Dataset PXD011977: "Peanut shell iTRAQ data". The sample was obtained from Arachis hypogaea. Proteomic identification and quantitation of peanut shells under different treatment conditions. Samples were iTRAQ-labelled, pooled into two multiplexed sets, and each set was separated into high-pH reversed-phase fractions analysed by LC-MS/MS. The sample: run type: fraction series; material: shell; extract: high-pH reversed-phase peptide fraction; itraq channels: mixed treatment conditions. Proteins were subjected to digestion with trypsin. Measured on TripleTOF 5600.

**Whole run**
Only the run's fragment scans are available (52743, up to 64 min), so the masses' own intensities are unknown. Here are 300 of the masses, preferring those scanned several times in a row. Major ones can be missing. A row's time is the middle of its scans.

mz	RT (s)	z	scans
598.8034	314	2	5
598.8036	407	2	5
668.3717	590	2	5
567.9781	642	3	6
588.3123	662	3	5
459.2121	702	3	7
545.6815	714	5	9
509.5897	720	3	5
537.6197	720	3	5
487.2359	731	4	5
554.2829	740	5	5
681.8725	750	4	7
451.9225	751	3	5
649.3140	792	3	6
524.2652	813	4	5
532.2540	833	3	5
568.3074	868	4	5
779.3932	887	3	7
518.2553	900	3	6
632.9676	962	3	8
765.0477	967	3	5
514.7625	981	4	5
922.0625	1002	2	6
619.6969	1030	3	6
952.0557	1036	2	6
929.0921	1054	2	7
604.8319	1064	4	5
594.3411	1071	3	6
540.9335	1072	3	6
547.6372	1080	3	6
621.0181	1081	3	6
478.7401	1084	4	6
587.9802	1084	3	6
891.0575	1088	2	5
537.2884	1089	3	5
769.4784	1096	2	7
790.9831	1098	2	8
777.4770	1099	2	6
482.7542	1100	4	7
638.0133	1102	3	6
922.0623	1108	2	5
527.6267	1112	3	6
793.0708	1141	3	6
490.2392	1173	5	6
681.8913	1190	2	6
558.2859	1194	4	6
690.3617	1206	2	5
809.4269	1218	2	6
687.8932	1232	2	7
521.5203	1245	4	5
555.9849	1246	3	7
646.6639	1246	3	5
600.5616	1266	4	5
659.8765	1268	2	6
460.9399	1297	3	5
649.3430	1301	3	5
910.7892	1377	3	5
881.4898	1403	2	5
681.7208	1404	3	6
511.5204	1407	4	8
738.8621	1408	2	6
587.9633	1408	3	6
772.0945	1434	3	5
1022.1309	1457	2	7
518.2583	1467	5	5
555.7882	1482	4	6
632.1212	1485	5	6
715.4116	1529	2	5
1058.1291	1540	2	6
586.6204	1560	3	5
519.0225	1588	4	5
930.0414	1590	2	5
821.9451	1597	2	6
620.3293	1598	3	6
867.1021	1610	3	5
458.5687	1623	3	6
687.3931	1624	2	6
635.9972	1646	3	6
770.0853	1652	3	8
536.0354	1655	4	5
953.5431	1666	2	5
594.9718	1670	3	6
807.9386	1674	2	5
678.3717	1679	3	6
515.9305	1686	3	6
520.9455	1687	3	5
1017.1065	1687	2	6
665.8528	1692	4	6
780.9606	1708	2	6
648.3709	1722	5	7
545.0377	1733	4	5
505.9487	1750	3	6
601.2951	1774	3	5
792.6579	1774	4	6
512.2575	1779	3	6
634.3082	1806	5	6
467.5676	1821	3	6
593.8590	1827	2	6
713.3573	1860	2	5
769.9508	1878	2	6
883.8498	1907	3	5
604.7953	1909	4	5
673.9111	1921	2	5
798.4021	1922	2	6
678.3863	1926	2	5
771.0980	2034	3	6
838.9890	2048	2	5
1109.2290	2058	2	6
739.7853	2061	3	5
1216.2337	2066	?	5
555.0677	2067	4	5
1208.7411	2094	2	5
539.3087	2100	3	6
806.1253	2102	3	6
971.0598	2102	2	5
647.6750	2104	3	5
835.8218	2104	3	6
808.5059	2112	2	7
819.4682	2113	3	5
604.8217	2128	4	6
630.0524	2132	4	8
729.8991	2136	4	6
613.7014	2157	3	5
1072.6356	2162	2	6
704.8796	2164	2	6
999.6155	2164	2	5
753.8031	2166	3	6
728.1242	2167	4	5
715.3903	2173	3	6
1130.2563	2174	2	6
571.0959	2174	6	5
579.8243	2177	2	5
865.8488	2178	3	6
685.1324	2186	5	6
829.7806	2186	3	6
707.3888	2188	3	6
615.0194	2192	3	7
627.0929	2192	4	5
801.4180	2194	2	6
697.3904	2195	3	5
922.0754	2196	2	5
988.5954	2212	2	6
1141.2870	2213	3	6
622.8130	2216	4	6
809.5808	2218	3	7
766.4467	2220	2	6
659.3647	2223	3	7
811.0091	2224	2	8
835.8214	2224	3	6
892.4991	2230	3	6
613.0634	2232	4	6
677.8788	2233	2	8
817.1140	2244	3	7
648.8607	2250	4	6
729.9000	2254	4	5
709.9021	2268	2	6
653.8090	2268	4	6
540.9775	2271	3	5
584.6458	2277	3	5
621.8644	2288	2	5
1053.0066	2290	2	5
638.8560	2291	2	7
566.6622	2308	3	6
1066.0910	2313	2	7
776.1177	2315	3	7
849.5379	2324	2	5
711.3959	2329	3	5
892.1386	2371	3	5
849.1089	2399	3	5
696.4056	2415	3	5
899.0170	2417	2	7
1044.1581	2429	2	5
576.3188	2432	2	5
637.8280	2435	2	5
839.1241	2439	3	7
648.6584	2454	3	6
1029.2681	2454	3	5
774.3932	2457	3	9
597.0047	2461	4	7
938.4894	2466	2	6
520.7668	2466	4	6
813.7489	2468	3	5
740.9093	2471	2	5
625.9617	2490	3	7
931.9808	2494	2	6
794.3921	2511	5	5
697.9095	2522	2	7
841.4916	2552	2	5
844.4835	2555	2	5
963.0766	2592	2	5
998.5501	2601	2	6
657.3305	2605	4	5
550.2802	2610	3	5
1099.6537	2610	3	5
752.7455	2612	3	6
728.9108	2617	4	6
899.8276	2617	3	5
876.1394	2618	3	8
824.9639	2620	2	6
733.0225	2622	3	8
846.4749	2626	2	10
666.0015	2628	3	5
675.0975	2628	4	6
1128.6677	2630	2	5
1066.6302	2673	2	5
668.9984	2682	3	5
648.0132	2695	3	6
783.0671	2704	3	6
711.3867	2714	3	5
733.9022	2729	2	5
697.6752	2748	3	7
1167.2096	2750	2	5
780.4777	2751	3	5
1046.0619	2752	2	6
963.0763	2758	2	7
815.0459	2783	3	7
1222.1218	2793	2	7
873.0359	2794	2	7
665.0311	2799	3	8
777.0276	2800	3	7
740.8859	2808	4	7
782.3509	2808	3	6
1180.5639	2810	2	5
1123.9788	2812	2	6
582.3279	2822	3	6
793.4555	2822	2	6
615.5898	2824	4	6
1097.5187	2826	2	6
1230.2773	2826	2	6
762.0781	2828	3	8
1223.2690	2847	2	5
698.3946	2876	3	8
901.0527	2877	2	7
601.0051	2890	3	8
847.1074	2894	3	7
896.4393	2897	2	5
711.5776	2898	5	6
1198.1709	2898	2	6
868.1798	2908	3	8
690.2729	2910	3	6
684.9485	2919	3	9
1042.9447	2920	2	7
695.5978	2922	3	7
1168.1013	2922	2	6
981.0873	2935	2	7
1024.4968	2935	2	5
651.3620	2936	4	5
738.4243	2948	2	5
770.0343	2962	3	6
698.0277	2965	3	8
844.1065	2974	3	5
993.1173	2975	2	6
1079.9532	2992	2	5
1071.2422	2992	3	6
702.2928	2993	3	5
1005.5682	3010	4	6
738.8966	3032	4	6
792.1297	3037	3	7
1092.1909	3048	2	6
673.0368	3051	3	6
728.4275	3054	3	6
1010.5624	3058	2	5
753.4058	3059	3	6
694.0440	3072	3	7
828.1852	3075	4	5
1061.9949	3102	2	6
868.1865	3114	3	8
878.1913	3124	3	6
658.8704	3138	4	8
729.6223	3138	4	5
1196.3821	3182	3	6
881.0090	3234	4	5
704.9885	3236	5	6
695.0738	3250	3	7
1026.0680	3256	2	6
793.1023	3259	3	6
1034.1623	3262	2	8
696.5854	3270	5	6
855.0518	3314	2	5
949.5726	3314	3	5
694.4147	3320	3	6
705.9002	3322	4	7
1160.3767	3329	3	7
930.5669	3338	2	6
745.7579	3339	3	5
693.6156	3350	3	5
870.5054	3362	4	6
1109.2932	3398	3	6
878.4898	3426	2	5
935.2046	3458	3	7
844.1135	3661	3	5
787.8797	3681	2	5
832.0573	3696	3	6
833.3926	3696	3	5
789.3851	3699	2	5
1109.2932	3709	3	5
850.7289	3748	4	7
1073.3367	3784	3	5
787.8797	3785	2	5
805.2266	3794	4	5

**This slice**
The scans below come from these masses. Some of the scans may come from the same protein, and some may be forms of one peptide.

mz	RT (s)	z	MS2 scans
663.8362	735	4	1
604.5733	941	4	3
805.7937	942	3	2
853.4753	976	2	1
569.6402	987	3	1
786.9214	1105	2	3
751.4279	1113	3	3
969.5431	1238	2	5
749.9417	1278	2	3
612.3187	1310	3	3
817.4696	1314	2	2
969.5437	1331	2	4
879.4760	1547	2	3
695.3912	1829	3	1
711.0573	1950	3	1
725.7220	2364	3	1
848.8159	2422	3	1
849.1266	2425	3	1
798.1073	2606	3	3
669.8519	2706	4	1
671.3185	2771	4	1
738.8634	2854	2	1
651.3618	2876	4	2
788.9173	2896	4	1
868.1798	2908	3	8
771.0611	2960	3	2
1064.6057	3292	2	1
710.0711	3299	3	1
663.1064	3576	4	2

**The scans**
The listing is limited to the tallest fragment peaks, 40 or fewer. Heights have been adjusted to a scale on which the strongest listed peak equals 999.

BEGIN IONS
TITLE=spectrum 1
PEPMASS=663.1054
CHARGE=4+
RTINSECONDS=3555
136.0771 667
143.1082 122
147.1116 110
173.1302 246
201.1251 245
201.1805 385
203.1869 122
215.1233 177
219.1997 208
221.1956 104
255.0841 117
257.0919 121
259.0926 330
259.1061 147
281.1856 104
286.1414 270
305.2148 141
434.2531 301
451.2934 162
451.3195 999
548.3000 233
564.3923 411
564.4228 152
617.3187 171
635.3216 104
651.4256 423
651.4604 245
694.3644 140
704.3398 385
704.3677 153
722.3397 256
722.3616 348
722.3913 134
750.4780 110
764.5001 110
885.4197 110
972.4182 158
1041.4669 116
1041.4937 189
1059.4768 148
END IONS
Putative peptide: [+304.2054]-EGGSSYSSLDGLVTDILSLK[+304.2054]
Certainty: 90%
Peak assignments:
y1: 451.3195
y2: 564.3923
y3: 651.4256
y4: 764.5001
b1: 434.2531
b3: 548.3000
b4: 635.3216
b5: 722.3616
b6: 885.4197
b8: 1059.4768
b4-H2O: 617.3187
b5-H2O: 704.3398
b8-H2O: 1041.4669
a5: 694.3644
immonium Y: 136.0771

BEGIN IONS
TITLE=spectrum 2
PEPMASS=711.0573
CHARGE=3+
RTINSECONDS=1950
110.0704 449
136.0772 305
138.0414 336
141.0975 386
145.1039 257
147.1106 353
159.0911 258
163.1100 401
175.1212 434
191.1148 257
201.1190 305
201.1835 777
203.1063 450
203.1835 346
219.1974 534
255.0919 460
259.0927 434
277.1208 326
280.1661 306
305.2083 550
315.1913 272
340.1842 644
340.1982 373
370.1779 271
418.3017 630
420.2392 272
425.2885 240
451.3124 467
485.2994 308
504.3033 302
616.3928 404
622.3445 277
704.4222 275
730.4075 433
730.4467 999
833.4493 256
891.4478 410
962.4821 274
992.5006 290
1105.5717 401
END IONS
Putative peptide: [+304.2054]-PTINPISAAAASSAALSER
Certainty: 90%
Peak assignments:
y1: 175.1212
y9: 891.4478
y10: 962.4821
b3: 616.3928
b4: 730.4467
b2-H2O: 485.2994
tag ion: 305.2083

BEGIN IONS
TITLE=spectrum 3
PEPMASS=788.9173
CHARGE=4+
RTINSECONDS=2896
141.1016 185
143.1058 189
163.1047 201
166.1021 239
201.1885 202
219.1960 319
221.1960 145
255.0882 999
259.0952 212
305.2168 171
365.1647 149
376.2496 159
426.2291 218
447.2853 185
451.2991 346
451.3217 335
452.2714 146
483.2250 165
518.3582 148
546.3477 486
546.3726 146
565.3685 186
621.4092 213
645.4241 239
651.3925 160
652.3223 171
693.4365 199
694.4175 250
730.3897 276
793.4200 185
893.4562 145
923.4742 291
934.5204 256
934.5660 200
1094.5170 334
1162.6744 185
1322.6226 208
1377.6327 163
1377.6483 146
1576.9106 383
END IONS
Putative peptide: [+304.2054]-FLQLQLDPASGSTLPANGN[+0.9840]GSITQNFR as its M+1 isotope
Certainty: 20%
Competing matches: [+304.2054]-FLQLQLDPASGSTLPANGNGSITQ[+0.9840]NFR as its M+1 isotope 5%; [+304.2054]-FLQLQLDPASGSTLPANGNGSITQN[+0.9840]FR as its M+1 isotope 5%
Peak assignments under the best match:
y10: 1094.5170
b2: 565.3685
b3: 693.4365
b5: 934.5660
b7: 1162.6744

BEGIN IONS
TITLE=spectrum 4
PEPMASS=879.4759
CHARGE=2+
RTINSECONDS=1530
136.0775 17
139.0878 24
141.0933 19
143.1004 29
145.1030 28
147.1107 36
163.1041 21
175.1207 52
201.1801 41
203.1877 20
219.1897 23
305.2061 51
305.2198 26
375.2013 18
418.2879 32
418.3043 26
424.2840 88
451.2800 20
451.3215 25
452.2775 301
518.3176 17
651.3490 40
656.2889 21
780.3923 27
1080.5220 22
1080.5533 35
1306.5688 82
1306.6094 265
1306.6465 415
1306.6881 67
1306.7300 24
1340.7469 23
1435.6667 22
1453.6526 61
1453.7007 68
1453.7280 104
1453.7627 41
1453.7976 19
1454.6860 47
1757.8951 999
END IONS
Putative peptide: no reliable match

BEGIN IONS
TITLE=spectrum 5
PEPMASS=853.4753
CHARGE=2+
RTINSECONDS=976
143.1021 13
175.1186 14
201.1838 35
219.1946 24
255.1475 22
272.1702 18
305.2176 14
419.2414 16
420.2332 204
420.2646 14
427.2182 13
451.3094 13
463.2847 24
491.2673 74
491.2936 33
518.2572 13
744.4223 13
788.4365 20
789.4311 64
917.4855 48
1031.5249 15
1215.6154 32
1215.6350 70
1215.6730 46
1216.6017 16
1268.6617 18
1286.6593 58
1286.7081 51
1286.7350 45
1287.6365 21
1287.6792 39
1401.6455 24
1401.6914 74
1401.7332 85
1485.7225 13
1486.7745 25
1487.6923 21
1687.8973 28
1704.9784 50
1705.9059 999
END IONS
Putative peptide: [+304.2054]-DAPSIEPVSYAPR
Certainty: 99%
Peak assignments:
y1: 175.1186
y2: 272.1702
y7: 789.4311
y11: 1215.6350
y12: 1286.6593
b1: 420.2332
b2: 491.2673
b5: 788.4365
b6: 917.4855
y2-NH3: 255.1475
y12-H2O: 1268.6617
a2: 463.2847
precursor: 1705.9059
internal-PSIE: 427.2182
internal-PVSYA: 518.2572

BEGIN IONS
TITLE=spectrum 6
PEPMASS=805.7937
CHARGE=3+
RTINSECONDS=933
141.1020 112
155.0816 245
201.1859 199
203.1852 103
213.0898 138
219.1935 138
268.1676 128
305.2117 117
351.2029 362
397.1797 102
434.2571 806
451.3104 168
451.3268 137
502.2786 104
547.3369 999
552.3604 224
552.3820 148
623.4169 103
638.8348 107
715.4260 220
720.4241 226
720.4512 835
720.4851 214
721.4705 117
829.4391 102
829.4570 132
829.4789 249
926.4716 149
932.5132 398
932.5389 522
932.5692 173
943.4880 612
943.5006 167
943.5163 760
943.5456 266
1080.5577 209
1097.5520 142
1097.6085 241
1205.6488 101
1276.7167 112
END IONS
Putative peptide: [+304.2054]-ELPANNPGLTATPDPATK[+304.2054]
Certainty: 99%
Peak assignments:
y1: 451.3104
y2: 552.3604
y4: 720.4512
y6: 932.5389
y9: 1205.6488
b1: 434.2571
b2: 547.3369
b4: 715.4260
b5: 829.4789
b6: 943.5163
b8: 1097.6085
b6-NH3: 926.4716
b8-NH3: 1080.5577
internal-PG: 155.0816
internal-PANN: 397.1797
tag ion: 305.2117

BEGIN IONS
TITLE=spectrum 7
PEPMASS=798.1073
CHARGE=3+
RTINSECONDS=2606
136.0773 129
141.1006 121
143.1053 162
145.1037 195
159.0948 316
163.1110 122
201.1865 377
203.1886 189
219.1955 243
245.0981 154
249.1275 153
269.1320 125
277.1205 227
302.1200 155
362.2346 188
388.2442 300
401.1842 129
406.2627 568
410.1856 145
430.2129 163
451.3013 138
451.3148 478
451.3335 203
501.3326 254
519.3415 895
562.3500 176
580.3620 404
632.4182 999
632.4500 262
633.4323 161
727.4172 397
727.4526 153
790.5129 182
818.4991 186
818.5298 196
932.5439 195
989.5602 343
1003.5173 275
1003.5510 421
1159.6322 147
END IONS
Putative peptide: [+304.2054]-TIIWNGPM[+15.9949]GVFEFEK[+304.2054]
Certainty: 99%
Peak assignments:
y1: 451.3148
y2: 580.3620
y3: 727.4172
y5: 1003.5510
y7: 1159.6322
b1: 406.2627
b2: 519.3415
b3: 632.4182
b4: 818.4991
b5: 932.5439
b6: 989.5602
y2-H2O: 562.3500
b2-H2O: 501.3326
internal-PM[+15.9949]GV: 401.1842

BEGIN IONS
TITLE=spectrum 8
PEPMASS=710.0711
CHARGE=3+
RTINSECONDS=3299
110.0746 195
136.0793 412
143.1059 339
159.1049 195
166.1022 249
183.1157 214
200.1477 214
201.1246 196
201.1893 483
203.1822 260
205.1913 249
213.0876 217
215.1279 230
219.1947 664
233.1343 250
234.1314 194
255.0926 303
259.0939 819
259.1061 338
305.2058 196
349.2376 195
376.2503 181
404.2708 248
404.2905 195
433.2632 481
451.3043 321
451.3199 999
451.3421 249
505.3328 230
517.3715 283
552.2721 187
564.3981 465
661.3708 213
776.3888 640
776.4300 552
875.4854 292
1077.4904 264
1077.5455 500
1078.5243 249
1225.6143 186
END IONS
Putative peptide: [+304.2054]-QLDDVSDFLNLIK[+304.2054]
Certainty: 99%
Peak assignments:
y1: 451.3199
y2: 564.3981
b1: 433.2632
b3: 661.3708
b5: 875.4854
b7: 1077.5455

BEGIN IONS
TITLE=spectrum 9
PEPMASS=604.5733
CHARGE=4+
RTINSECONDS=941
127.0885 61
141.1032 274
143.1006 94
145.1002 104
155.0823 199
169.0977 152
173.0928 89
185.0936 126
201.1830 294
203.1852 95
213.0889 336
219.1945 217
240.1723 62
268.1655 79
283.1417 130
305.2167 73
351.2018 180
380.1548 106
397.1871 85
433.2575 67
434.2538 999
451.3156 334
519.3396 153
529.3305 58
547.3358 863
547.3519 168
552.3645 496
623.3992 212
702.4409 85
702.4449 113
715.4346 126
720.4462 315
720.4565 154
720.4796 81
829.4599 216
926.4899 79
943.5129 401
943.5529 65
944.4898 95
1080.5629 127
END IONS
The same neutral mass as scan 6, at another charge and at about the same time. Shared peaks include that scan's b1, b2, b4, b5, b6, y1, y2 and y4.
Putative peptide: [+304.2054]-ELPANNPGLTATPDPATK[+304.2054]
Certainty: 99%
Peak assignments:
y1: 451.3156
y2: 552.3645
y3: 623.3992
y4: 720.4565
b1: 434.2538
b2: 547.3358
b4: 715.4346
b5: 829.4599
b6: 943.5129
y4-H2O: 702.4449
b2-H2O: 529.3305
b6-NH3: 926.4899
b8-NH3: 1080.5629
a2: 519.3396
internal-PA-CO: 141.1032
internal-PG: 155.0823
internal-PA: 169.0977
internal-TA: 173.0928
internal-PGL: 268.1655
internal-PAN: 283.1417

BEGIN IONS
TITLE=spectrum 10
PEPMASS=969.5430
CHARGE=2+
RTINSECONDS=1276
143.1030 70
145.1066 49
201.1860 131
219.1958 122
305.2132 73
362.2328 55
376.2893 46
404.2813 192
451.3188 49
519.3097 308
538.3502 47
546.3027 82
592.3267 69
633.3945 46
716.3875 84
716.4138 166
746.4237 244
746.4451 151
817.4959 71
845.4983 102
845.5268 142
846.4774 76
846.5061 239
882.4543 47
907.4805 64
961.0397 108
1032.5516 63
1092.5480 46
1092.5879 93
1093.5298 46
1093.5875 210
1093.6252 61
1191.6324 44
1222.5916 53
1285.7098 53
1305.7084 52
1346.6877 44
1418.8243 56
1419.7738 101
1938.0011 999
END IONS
Putative peptide: [+304.2054]-VDLNVPLDDNSK[+304.2054] as its M+1 isotope
Certainty: 90%
Peak assignments:
y1: 451.3188
y2: 538.3502
y5: 882.4543
y7: 1092.5879
y8: 1191.6324
y9: 1305.7084
b1: 404.2813
b2: 519.3097
b4: 746.4451
b5: 845.4983
b9: 1285.7098
a1: 376.2893
tag ion: 305.2132
b5 isotope: 846.5061
y7 isotope: 1093.5875

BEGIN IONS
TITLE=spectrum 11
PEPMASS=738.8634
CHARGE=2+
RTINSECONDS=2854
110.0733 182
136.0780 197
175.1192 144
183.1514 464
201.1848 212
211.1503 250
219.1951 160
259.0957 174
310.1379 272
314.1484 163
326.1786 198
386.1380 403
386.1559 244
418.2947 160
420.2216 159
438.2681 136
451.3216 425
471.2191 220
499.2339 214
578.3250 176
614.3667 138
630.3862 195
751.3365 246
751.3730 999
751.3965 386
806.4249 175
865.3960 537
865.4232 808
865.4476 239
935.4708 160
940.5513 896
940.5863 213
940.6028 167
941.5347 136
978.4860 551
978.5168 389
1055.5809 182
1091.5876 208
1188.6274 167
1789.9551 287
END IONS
Putative peptide: [+42.0106]-MDPILNPFSSGTR
Certainty: 99%
Peak assignments:
y1: 175.1192
y4: 420.2216
y7: 751.3730
y8: 865.4232
y9: 978.4860
y10: 1091.5876
y11: 1188.6274
b3: 386.1380
internal-PILN: 438.2681

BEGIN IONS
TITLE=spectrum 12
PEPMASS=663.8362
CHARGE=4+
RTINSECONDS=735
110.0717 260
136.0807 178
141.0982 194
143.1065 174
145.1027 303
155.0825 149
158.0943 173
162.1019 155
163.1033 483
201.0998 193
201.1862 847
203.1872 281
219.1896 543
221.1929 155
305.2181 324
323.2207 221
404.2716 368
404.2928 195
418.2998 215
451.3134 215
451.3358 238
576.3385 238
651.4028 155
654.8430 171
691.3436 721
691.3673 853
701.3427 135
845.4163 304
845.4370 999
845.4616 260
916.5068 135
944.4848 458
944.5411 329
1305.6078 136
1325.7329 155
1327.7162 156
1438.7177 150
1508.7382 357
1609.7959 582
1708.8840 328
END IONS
Putative peptide: [+304.2054]-VGDDPGVVTAEERNEEAEK[+304.2054]
Certainty: 99%
Peak assignments:
y1: 451.3134
y3: 651.4028
y8²⁺: 654.8430
y10: 1508.7382
y11: 1609.7959
y12: 1708.8840
b3: 576.3385
b4: 691.3673
b6: 845.4370
b7: 944.4848
a7: 916.5068

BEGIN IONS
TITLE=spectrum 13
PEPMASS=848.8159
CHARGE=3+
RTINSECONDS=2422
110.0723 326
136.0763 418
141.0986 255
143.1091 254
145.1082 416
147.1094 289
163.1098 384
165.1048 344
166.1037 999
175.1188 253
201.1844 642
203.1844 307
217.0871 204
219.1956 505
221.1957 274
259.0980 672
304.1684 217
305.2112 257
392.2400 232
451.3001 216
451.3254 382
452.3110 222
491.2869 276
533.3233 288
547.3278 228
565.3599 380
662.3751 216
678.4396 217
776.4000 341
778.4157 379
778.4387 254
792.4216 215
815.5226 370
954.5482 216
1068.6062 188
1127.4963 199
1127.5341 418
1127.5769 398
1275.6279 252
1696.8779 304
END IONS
Putative peptide: [+304.2054]-SGTIDYGEFIAATVHLNK[+304.2054]
Certainty: 90%
Peak assignments:
y1: 451.3254
y2: 565.3599
y3: 678.4396
b1: 392.2400
b5: 778.4157
b8: 1127.5341
immonium H: 110.0723
immonium Y: 136.0763
tag ion: 305.2112

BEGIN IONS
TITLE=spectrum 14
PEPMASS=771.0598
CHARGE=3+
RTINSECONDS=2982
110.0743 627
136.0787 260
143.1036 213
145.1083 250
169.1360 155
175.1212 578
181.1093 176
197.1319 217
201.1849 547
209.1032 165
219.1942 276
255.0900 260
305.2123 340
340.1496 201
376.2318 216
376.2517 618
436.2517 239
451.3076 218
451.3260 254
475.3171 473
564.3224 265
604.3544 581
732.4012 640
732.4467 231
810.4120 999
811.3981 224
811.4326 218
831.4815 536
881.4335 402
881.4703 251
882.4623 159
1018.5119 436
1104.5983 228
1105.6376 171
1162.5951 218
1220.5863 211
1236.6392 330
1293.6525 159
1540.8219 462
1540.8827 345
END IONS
Putative peptide: [+304.2054]-AVEQVMEAMHAPVYFER
Certainty: 99%
Peak assignments:
y1: 175.1212
y6: 810.4120
y8: 1018.5119
y10: 1220.5863
b1: 376.2517
b2: 475.3171
b3: 604.3544
b5: 831.4815
b8: 1162.5951
b9: 1293.6525
tag ion: 305.2123

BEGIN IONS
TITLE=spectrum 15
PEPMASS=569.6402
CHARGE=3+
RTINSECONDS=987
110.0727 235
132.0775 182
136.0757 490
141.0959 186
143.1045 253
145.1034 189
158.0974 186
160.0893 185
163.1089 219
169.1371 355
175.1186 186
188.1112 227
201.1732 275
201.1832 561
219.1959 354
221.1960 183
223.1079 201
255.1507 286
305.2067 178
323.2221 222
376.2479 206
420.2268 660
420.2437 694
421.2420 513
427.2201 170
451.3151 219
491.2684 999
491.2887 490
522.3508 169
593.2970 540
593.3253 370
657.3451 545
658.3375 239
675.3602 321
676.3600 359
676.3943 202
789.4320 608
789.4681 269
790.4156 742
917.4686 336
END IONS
Putative peptide: [+304.2054]-DAPSIEPVSYAPR as its M+1 isotope
Certainty: 99%
Peak assignments:
y1: 175.1186
y5: 593.2970
y7: 789.4320
b1: 420.2437
b2: 491.2684
b4: 675.3602
b4-H2O: 657.3451
internal-PSIE: 427.2201
immonium Y: 136.0757
b4 isotope: 676.3600

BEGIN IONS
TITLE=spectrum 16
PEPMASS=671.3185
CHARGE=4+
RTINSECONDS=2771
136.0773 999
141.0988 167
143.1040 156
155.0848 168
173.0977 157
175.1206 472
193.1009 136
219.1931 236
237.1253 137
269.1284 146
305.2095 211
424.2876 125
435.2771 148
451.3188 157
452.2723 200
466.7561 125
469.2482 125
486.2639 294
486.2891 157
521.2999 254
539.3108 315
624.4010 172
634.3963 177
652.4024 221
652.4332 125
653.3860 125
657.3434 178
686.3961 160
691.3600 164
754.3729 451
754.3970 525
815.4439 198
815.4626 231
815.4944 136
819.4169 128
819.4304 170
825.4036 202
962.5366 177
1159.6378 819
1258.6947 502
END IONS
Putative peptide: [+304.2054]-FSLYFMGYENTAEAPGNPVDR
Certainty: 90%
Peak assignments:
y1: 175.1206
y4: 486.2639
y6: 657.3434
y7: 754.3729
b1: 452.2723
b2: 539.3108
b3: 652.4024
b4: 815.4626
b5: 962.5366
y4-NH3: 469.2482
b2-H2O: 521.2999
b3-H2O: 634.3963
a1: 424.2876
a3: 624.4010
immonium Y: 136.0773

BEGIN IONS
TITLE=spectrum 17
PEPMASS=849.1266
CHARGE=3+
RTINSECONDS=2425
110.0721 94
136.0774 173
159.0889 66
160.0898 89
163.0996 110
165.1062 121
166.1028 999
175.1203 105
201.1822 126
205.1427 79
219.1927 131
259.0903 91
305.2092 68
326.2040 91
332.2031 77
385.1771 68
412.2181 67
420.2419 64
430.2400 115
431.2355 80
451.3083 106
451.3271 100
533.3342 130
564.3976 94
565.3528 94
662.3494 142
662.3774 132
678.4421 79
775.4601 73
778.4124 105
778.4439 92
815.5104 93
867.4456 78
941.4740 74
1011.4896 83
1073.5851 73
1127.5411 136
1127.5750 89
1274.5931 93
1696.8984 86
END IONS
Putative peptide: [+304.2054]-SGTIDYGEFIAATVHLNK[+304.2054] as its M+1 isotope
Certainty: 90%
Peak assignments:
y1: 451.3271
y2: 565.3528
y3: 678.4421
y4: 815.5104
b5: 778.4124
b6: 941.4740
b8: 1127.5411
b9: 1274.5931
immonium H: 110.0721
immonium Y: 136.0774
tag ion: 305.2092

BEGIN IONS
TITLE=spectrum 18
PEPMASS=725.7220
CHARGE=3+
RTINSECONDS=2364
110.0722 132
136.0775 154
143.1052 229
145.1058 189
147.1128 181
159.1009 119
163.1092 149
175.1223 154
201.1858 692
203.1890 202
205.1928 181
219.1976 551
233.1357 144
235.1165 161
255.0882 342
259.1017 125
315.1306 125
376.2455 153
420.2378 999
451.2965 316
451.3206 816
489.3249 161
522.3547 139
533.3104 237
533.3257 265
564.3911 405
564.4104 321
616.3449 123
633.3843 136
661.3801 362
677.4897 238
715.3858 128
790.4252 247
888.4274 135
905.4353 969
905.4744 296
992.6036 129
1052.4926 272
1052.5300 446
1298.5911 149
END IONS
Putative peptide: [+304.2054]-DLQEDFMGGAEIIK[+304.2054] as its M+1 isotope
Certainty: 90%
Peak assignments:
y1: 451.3206
y2: 564.4104
y3: 677.4897
b1: 420.2378
b2: 533.3257
b3: 661.3801
b4: 790.4252
b5: 905.4353
b6: 1052.5300
b5-NH3: 888.4274
a3: 633.3843
internal-GGAE: 315.1306

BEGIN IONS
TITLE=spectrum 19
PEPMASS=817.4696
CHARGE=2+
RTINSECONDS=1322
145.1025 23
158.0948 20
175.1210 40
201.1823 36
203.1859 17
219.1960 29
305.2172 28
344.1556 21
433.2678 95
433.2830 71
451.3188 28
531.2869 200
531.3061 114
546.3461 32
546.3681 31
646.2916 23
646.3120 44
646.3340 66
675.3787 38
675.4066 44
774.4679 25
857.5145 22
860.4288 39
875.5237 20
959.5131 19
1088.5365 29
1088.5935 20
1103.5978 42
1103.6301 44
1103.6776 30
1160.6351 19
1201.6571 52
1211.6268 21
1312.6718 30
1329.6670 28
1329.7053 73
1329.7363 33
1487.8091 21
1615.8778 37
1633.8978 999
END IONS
Putative peptide: [+304.2054]-QLEVTIN[+0.9840]GIGER
Certainty: 90%
Peak assignments:
y1: 175.1210
y5: 531.2869
y6: 646.3120
y9: 959.5131
y10: 1088.5365
y11: 1201.6571
b1: 433.2678
b2: 546.3461
b3: 675.4066
b4: 774.4679
b5: 875.5237
b7: 1103.6301
b8: 1160.6351
y1-NH3: 158.0948
y3-NH3: 344.1556
b5-H2O: 857.5145
precursor: 1633.8978

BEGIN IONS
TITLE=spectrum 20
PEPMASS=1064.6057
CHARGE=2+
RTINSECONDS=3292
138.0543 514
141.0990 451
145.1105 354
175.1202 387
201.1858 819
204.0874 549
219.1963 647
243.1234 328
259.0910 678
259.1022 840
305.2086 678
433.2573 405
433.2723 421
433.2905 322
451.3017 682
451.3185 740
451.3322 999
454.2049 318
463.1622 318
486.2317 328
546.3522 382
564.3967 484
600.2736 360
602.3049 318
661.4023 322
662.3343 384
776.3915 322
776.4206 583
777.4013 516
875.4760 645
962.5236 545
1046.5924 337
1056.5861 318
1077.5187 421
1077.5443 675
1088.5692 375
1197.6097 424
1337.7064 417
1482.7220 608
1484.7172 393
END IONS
Same neutral mass as scan 8, at another charge and at about the same time. Recurring here: that scan's b1, b5, b7, y1 and y2.
Putative peptide: [+304.2054]-QLDDVSDFLNLIK[+304.2054]
Certainty: 99%
Peak assignments:
y1: 451.3185
y2: 564.3967
b1: 433.2723
b2: 546.3522
b4: 776.4206
b5: 875.4760
b6: 962.5236
b7: 1077.5443
b9: 1337.7064

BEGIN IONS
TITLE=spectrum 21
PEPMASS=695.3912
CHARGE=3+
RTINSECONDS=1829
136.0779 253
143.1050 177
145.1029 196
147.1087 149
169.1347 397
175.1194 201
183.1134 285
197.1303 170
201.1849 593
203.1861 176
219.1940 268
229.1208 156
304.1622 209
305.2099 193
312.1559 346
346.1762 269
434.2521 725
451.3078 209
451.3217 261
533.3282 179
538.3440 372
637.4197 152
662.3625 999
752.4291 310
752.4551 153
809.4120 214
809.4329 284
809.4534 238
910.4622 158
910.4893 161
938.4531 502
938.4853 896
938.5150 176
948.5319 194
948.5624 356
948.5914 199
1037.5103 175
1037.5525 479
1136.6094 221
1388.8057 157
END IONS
Putative peptide: [+304.2054]-EVEFEVVPVDVSK[+304.2054]
Certainty: 99%
Peak assignments:
y1: 451.3217
y2: 538.3440
y3: 637.4197
y4: 752.4551
y6: 948.5624
b1: 434.2521
b2: 533.3282
b3: 662.3625
b4: 809.4329
b5: 938.4853
b6: 1037.5525
b7: 1136.6094
internal-VP-CO: 169.1347
internal-VP: 197.1303
internal-PVD: 312.1559
tag ion: 305.2099

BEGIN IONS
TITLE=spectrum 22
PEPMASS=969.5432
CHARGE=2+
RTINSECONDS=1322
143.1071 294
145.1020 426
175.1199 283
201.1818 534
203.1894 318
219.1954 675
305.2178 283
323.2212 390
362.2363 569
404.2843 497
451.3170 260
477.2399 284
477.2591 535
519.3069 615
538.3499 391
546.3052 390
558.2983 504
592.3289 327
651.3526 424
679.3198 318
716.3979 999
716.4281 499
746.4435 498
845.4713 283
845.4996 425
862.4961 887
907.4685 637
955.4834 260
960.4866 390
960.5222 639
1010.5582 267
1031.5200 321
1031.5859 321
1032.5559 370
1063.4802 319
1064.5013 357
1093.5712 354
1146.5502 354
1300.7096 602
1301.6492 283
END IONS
Putative peptide: [+304.2054]-VDLNVPLDDN[+0.9840]SK[+304.2054]
Certainty: 95%
Peak assignments:
y1: 451.3170
y2: 538.3499
y7: 1093.5712
b1: 404.2843
b2: 519.3069
b4: 746.4435
b5: 845.4996
precursor-H2O²⁺: 960.5222

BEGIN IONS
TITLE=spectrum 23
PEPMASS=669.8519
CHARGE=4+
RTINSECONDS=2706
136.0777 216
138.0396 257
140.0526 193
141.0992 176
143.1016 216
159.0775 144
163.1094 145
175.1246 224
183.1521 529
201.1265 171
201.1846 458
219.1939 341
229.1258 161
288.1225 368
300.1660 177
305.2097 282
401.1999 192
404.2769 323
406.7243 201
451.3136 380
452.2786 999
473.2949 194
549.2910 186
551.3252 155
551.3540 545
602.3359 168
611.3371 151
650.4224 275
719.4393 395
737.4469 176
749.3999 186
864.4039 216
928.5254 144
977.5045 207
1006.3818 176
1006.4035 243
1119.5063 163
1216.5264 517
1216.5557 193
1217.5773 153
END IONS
Putative peptide: [+304.2054]-FVVSPITGELIPISEMSEHMR
Certainty: 90%
Peak assignments:
y8: 1006.4035
y9: 1119.5063
y10: 1216.5557
b1: 452.2786
b2: 551.3540
b3: 650.4224
b4: 737.4469
b4-H2O: 719.4393
internal-TGE: 288.1225

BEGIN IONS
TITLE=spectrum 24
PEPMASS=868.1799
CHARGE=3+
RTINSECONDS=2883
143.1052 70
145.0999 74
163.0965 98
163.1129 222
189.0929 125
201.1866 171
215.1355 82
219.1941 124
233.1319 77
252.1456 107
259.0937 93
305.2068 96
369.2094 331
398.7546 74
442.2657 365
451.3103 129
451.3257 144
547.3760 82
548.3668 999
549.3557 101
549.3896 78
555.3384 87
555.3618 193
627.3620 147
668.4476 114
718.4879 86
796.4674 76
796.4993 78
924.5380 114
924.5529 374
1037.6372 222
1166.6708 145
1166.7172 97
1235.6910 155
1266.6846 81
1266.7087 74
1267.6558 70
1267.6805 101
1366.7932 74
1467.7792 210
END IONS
Putative peptide: [+304.2054]-HILQQLESMTIIEVDPK[+304.2054]
Certainty: 99%
Peak assignments:
y1: 451.3257
y2: 548.3668
b1: 442.2657
b2: 555.3618
b3: 668.4476
b4: 796.4993
b4²⁺: 398.7546
b5: 924.5529
b6: 1037.6372
b7: 1166.6708
b8²⁺: 627.3620
b8-H2O: 1235.6910
b10-H2O: 1467.7792

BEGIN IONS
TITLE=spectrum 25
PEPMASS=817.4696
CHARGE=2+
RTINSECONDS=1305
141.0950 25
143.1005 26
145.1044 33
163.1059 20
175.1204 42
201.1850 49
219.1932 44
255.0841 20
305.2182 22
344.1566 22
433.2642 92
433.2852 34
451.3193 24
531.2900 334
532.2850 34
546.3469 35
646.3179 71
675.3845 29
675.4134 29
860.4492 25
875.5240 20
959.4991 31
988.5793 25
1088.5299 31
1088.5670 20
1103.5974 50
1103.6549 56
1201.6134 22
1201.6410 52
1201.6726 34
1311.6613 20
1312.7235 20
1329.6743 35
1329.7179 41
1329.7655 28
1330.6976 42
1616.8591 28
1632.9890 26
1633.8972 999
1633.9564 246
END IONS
Same precursor as scan 19 and at about the same time. The peaks in common include that scan's b1, b2, b5, y1, y5, y6, y9 and y11.
Putative peptide: [+304.2054]-QLEVTIN[+0.9840]GIGER
Certainty: 90%
Peak assignments:
y1: 175.1204
y5: 531.2900
y6: 646.3179
y8: 860.4492
y9: 959.4991
y10: 1088.5670
y11: 1201.6410
b1: 433.2642
b2: 546.3469
b3: 675.3845
b5: 875.5240
b6: 988.5793
y3-NH3: 344.1566
b10-H2O: 1312.7235
precursor: 1633.8972

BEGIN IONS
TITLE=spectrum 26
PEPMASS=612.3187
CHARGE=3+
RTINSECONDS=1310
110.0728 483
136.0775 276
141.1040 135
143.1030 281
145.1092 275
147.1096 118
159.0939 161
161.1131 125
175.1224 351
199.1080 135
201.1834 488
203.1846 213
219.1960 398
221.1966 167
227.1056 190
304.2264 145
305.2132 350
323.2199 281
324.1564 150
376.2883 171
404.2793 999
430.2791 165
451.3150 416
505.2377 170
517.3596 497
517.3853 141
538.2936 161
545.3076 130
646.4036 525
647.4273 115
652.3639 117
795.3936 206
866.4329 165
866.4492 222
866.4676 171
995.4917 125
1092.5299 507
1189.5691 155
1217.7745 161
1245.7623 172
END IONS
Putative peptide: [+304.2054]-VLEPPEAEQYTVR
Certainty: 99%
Peak assignments:
y1: 175.1224
y4: 538.2936
y6: 795.3936
y7: 866.4329
y8: 995.4917
y9: 1092.5299
y10: 1189.5691
b1: 404.2793
b2: 517.3596
b3: 646.4036
a1: 376.2883
internal-EPP: 324.1564
immonium Y: 136.0775
tag ion: 305.2132

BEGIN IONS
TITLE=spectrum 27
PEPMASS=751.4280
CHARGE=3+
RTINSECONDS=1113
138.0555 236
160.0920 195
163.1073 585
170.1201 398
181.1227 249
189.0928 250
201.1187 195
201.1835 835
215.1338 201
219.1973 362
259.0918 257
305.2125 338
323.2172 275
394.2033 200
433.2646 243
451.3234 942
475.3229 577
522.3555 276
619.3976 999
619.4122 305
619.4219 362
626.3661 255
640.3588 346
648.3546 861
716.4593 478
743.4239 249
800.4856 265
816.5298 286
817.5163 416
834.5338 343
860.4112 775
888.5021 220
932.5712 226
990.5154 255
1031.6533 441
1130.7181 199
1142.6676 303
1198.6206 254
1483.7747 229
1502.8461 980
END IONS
Putative peptide: [+304.2054]-RPPYIPNHIPDPNYVR
Certainty: 90%
Peak assignments:
y5: 648.3546
y7: 860.4112
b7: 1142.6676
b8²⁺: 640.3588
b4-H2O: 800.4856
tag ion: 305.2125

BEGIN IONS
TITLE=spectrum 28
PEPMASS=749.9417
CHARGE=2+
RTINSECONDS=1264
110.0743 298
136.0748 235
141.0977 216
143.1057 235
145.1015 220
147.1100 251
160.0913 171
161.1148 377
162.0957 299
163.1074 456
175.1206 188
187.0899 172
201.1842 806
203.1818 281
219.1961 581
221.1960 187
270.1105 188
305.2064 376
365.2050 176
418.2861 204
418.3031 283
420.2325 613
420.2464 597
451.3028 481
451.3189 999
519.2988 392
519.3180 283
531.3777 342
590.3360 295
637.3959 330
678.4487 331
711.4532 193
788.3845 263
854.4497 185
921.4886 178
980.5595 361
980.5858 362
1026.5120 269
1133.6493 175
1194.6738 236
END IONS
Putative peptide: [+304.2054]-DVPGDIFK[+304.2054]
Certainty: 50%
Peak assignments:
y1: 451.3189
y6: 980.5595
b1: 420.2464
b2: 519.2988

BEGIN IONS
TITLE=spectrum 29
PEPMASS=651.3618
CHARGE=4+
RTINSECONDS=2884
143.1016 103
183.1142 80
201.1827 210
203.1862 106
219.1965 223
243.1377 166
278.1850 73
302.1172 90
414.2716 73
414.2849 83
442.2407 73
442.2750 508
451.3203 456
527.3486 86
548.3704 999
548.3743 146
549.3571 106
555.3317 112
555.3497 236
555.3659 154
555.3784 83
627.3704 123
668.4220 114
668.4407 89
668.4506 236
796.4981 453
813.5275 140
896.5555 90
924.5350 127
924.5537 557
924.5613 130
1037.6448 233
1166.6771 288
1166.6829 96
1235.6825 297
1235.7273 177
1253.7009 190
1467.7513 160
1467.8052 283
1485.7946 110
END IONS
Same neutral mass as scan 24, at another charge and at about the same time. The peaks in common include that scan's b3, b4, b5, b6, b7, b8²⁺, y1 and y2.
Putative peptide: [+304.2054]-HILQQLESMTIIEVDPK[+304.2054]
Certainty: 99%
Peak assignments:
y1: 451.3203
y2: 548.3704
b1: 442.2750
b2: 555.3497
b2²⁺: 278.1850
b3: 668.4407
b4: 796.4981
b5: 924.5537
b6: 1037.6448
b7: 1166.6829
b8: 1253.7009
b8²⁺: 627.3704
b10: 1485.7946
b8-H2O: 1235.7273
b10-H2O: 1467.8052
a1: 414.2716
a5: 896.5555

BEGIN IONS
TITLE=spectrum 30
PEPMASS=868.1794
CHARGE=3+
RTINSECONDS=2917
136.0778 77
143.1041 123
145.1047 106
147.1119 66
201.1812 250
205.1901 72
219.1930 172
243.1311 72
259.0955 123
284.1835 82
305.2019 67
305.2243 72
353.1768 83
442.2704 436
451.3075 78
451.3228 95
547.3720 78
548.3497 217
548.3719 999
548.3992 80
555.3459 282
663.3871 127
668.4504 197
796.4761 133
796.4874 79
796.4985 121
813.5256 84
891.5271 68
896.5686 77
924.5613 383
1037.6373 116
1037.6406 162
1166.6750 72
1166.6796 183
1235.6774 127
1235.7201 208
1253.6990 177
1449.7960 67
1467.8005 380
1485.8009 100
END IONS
Same precursor as scan 24. The peaks in common include that scan's b1, b3, b4, b5, b6, b7, y1 and y2.
Putative peptide: [+304.2054]-HILQQLESMTIIEVDPK[+304.2054]
Certainty: 99%
Peak assignments:
y1: 451.3228
y2: 548.3719
y3: 663.3871
b1: 442.2704
b2: 555.3459
b3: 668.4504
b4: 796.4985
b5: 924.5613
b6: 1037.6406
b7: 1166.6796
b8: 1253.6990
b10: 1485.8009
b8-H2O: 1235.7201
b10-H2O: 1467.8005

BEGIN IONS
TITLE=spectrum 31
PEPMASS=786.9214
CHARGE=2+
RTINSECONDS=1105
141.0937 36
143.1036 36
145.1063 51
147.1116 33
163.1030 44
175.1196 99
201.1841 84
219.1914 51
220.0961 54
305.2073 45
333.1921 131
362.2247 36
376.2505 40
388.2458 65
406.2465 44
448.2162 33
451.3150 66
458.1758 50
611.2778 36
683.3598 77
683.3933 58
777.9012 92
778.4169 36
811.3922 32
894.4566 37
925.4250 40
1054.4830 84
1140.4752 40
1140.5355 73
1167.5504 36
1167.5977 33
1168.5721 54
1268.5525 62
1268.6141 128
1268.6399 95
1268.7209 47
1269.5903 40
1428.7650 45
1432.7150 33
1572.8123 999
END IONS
Putative peptide: [+304.2054]-TLENSLYDASR
Certainty: 99%
Peak assignments:
y1: 175.1196
y3: 333.1921
y4: 448.2162
y5: 611.2778
y7: 811.3922
y8: 925.4250
y9: 1054.4830
y10: 1167.5504
precursor-H2O²⁺: 777.9012
precursor: 1572.8123

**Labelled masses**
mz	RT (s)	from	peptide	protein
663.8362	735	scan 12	[+304.2054]-VGDDPGVVTAEERNEEAEK[+304.2054]	CL1 (A0A444Y9I0)
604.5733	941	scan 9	[+304.2054]-ELPANNPGLTATPDPATK[+304.2054]	Lactoylglutathione lyase (A0A445E4T5)
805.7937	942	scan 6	[+304.2054]-ELPANNPGLTATPDPATK[+304.2054]	Lactoylglutathione lyase (A0A445E4T5)
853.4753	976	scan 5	[+304.2054]-DAPSIEPVSYAPR	CL1 (A0A444Y9I0)
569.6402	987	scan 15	[+304.2054]-DAPSIEPVSYAPR as its M+1 isotope	CL1 (A0A444Y9I0)
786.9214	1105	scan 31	[+304.2054]-TLENSLYDASR	a variant or close relative of CTLH domain-containing protein (A0A445E9T9)
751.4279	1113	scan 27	[+304.2054]-RPPYIPNHIPDPNYVR	2-isopropylmalate synthase (A0A444XTV0)
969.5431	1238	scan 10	[+304.2054]-VDLNVPLDDNSK[+304.2054] as its M+1 isotope	Phosphoglycerate kinase (A0A444Y0J8)
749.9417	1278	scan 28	[+304.2054]-DVPGDIFK[+304.2054] (uncertain)	Glucose-6-phosphate 1-dehydrogenase (A0A445ALT1), if the peptide is right
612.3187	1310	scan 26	[+304.2054]-VLEPPEAEQYTVR	Splicing factor 3A subunit 1 (A0A445BEY0)
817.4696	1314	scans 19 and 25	[+304.2054]-QLEVTIN[+0.9840]GIGER	2-isopropylmalate synthase (A0A444XTV0)
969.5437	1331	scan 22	[+304.2054]-VDLNVPLDDN[+0.9840]SK[+304.2054]	Phosphoglycerate kinase (A0A444Y0J8)
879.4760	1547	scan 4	unknown	-
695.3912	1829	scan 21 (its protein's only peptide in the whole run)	[+304.2054]-EVEFEVVPVDVSK[+304.2054]	glutathione transferase (A0A444YEQ7) (rests on one peptide)
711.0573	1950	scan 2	[+304.2054]-PTINPISAAAASSAALSER	CTLH domain-containing protein (A0A445E9T9)
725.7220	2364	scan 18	[+304.2054]-DLQEDFMGGAEIIK[+304.2054] as its M+1 isotope	Tr-type G domain-containing protein (A0A444Y212)
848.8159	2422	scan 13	[+304.2054]-SGTIDYGEFIAATVHLNK[+304.2054]	non-specific serine/threonine protein kinase (A0A445DT14)
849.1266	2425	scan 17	[+304.2054]-SGTIDYGEFIAATVHLNK[+304.2054] as its M+1 isotope	non-specific serine/threonine protein kinase (A0A445DT14)
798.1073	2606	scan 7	[+304.2054]-TIIWNGPM[+15.9949]GVFEFEK[+304.2054]	Phosphoglycerate kinase (A0A444Y0J8)
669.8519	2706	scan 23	[+304.2054]-FVVSPITGELIPISEMSEHMR	Splicing factor 3A subunit 1 (A0A445BEY0)
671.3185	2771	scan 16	[+304.2054]-FSLYFMGYENTAEAPGNPVDR	Lactoylglutathione lyase (A0A445E4T5)
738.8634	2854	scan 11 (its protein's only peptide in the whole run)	[+42.0106]-MDPILNPFSSGTR	AP-1 complex subunit gamma (A0A445DPF4) (rests on one peptide)
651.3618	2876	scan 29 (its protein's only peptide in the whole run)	[+304.2054]-HILQQLESMTIIEVDPK[+304.2054]	40S ribosomal protein (A0A445DBF3) (rests on one peptide)
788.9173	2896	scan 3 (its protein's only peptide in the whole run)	[+304.2054]-FLQLQLDPASGSTLPANGN[+0.9840]GSITQNFR as its M+1 isotope (only a guess)	AP-1 complex subunit gamma (A0A445DPF4), if the peptide is right (rests on one peptide)
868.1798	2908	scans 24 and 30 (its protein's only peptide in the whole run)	[+304.2054]-HILQQLESMTIIEVDPK[+304.2054]	40S ribosomal protein (A0A445DBF3) (rests on one peptide)
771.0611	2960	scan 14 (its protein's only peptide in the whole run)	[+304.2054]-AVEQVMEAMHAPVYFER	Isopropylmalate dehydrogenase-like domain-containing protein (A0A444YFZ8) (rests on one peptide)
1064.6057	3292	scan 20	[+304.2054]-QLDDVSDFLNLIK[+304.2054]	Glucose-6-phosphate 1-dehydrogenase (A0A445ALT1)
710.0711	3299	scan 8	[+304.2054]-QLDDVSDFLNLIK[+304.2054]	Glucose-6-phosphate 1-dehydrogenase (A0A445ALT1)
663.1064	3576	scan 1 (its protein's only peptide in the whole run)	[+304.2054]-EGGSSYSSLDGLVTDILSLK[+304.2054]	UDP-glycosyltransferase (A0A445B7K1) (rests on one peptide)

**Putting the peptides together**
- Scans 2 and 31: 2 peptides of CTLH domain-containing protein (Ahy_A02g006296, A0A445E9T9) or of its close relatives.
- Scans 5, 12 and 15: 2 peptides of CL1 (Ahy_B07g086287, A0A444Y9I0). These scans cover residues 128-140 and 149-167 of its 434 residues.
- Scans 6, 9 and 16: 2 peptides of Lactoylglutathione lyase (Ahy_A03g016950, A0A445E4T5). These scans cover residues 59-76 and 116-136 of its 242 residues.
- Scans 7, 10 and 22: 2 peptides of Phosphoglycerate kinase (Ahy_B08g090732, A0A444Y0J8). These scans cover residues 24-35 and 344-358 of its 428 residues.
- Scans 19, 25 and 27: 2 peptides of 2-isopropylmalate synthase (Ahy_B09g099473, A0A444XTV0). These scans cover residues 65-80 and 307-318 of its 710 residues.
- Scans 23 and 26: 2 peptides of Splicing factor 3A subunit 1 (Ahy_A09g042150, A0A445BEY0). These scans cover residues 581-593 and 826-846 of its 1227 residues.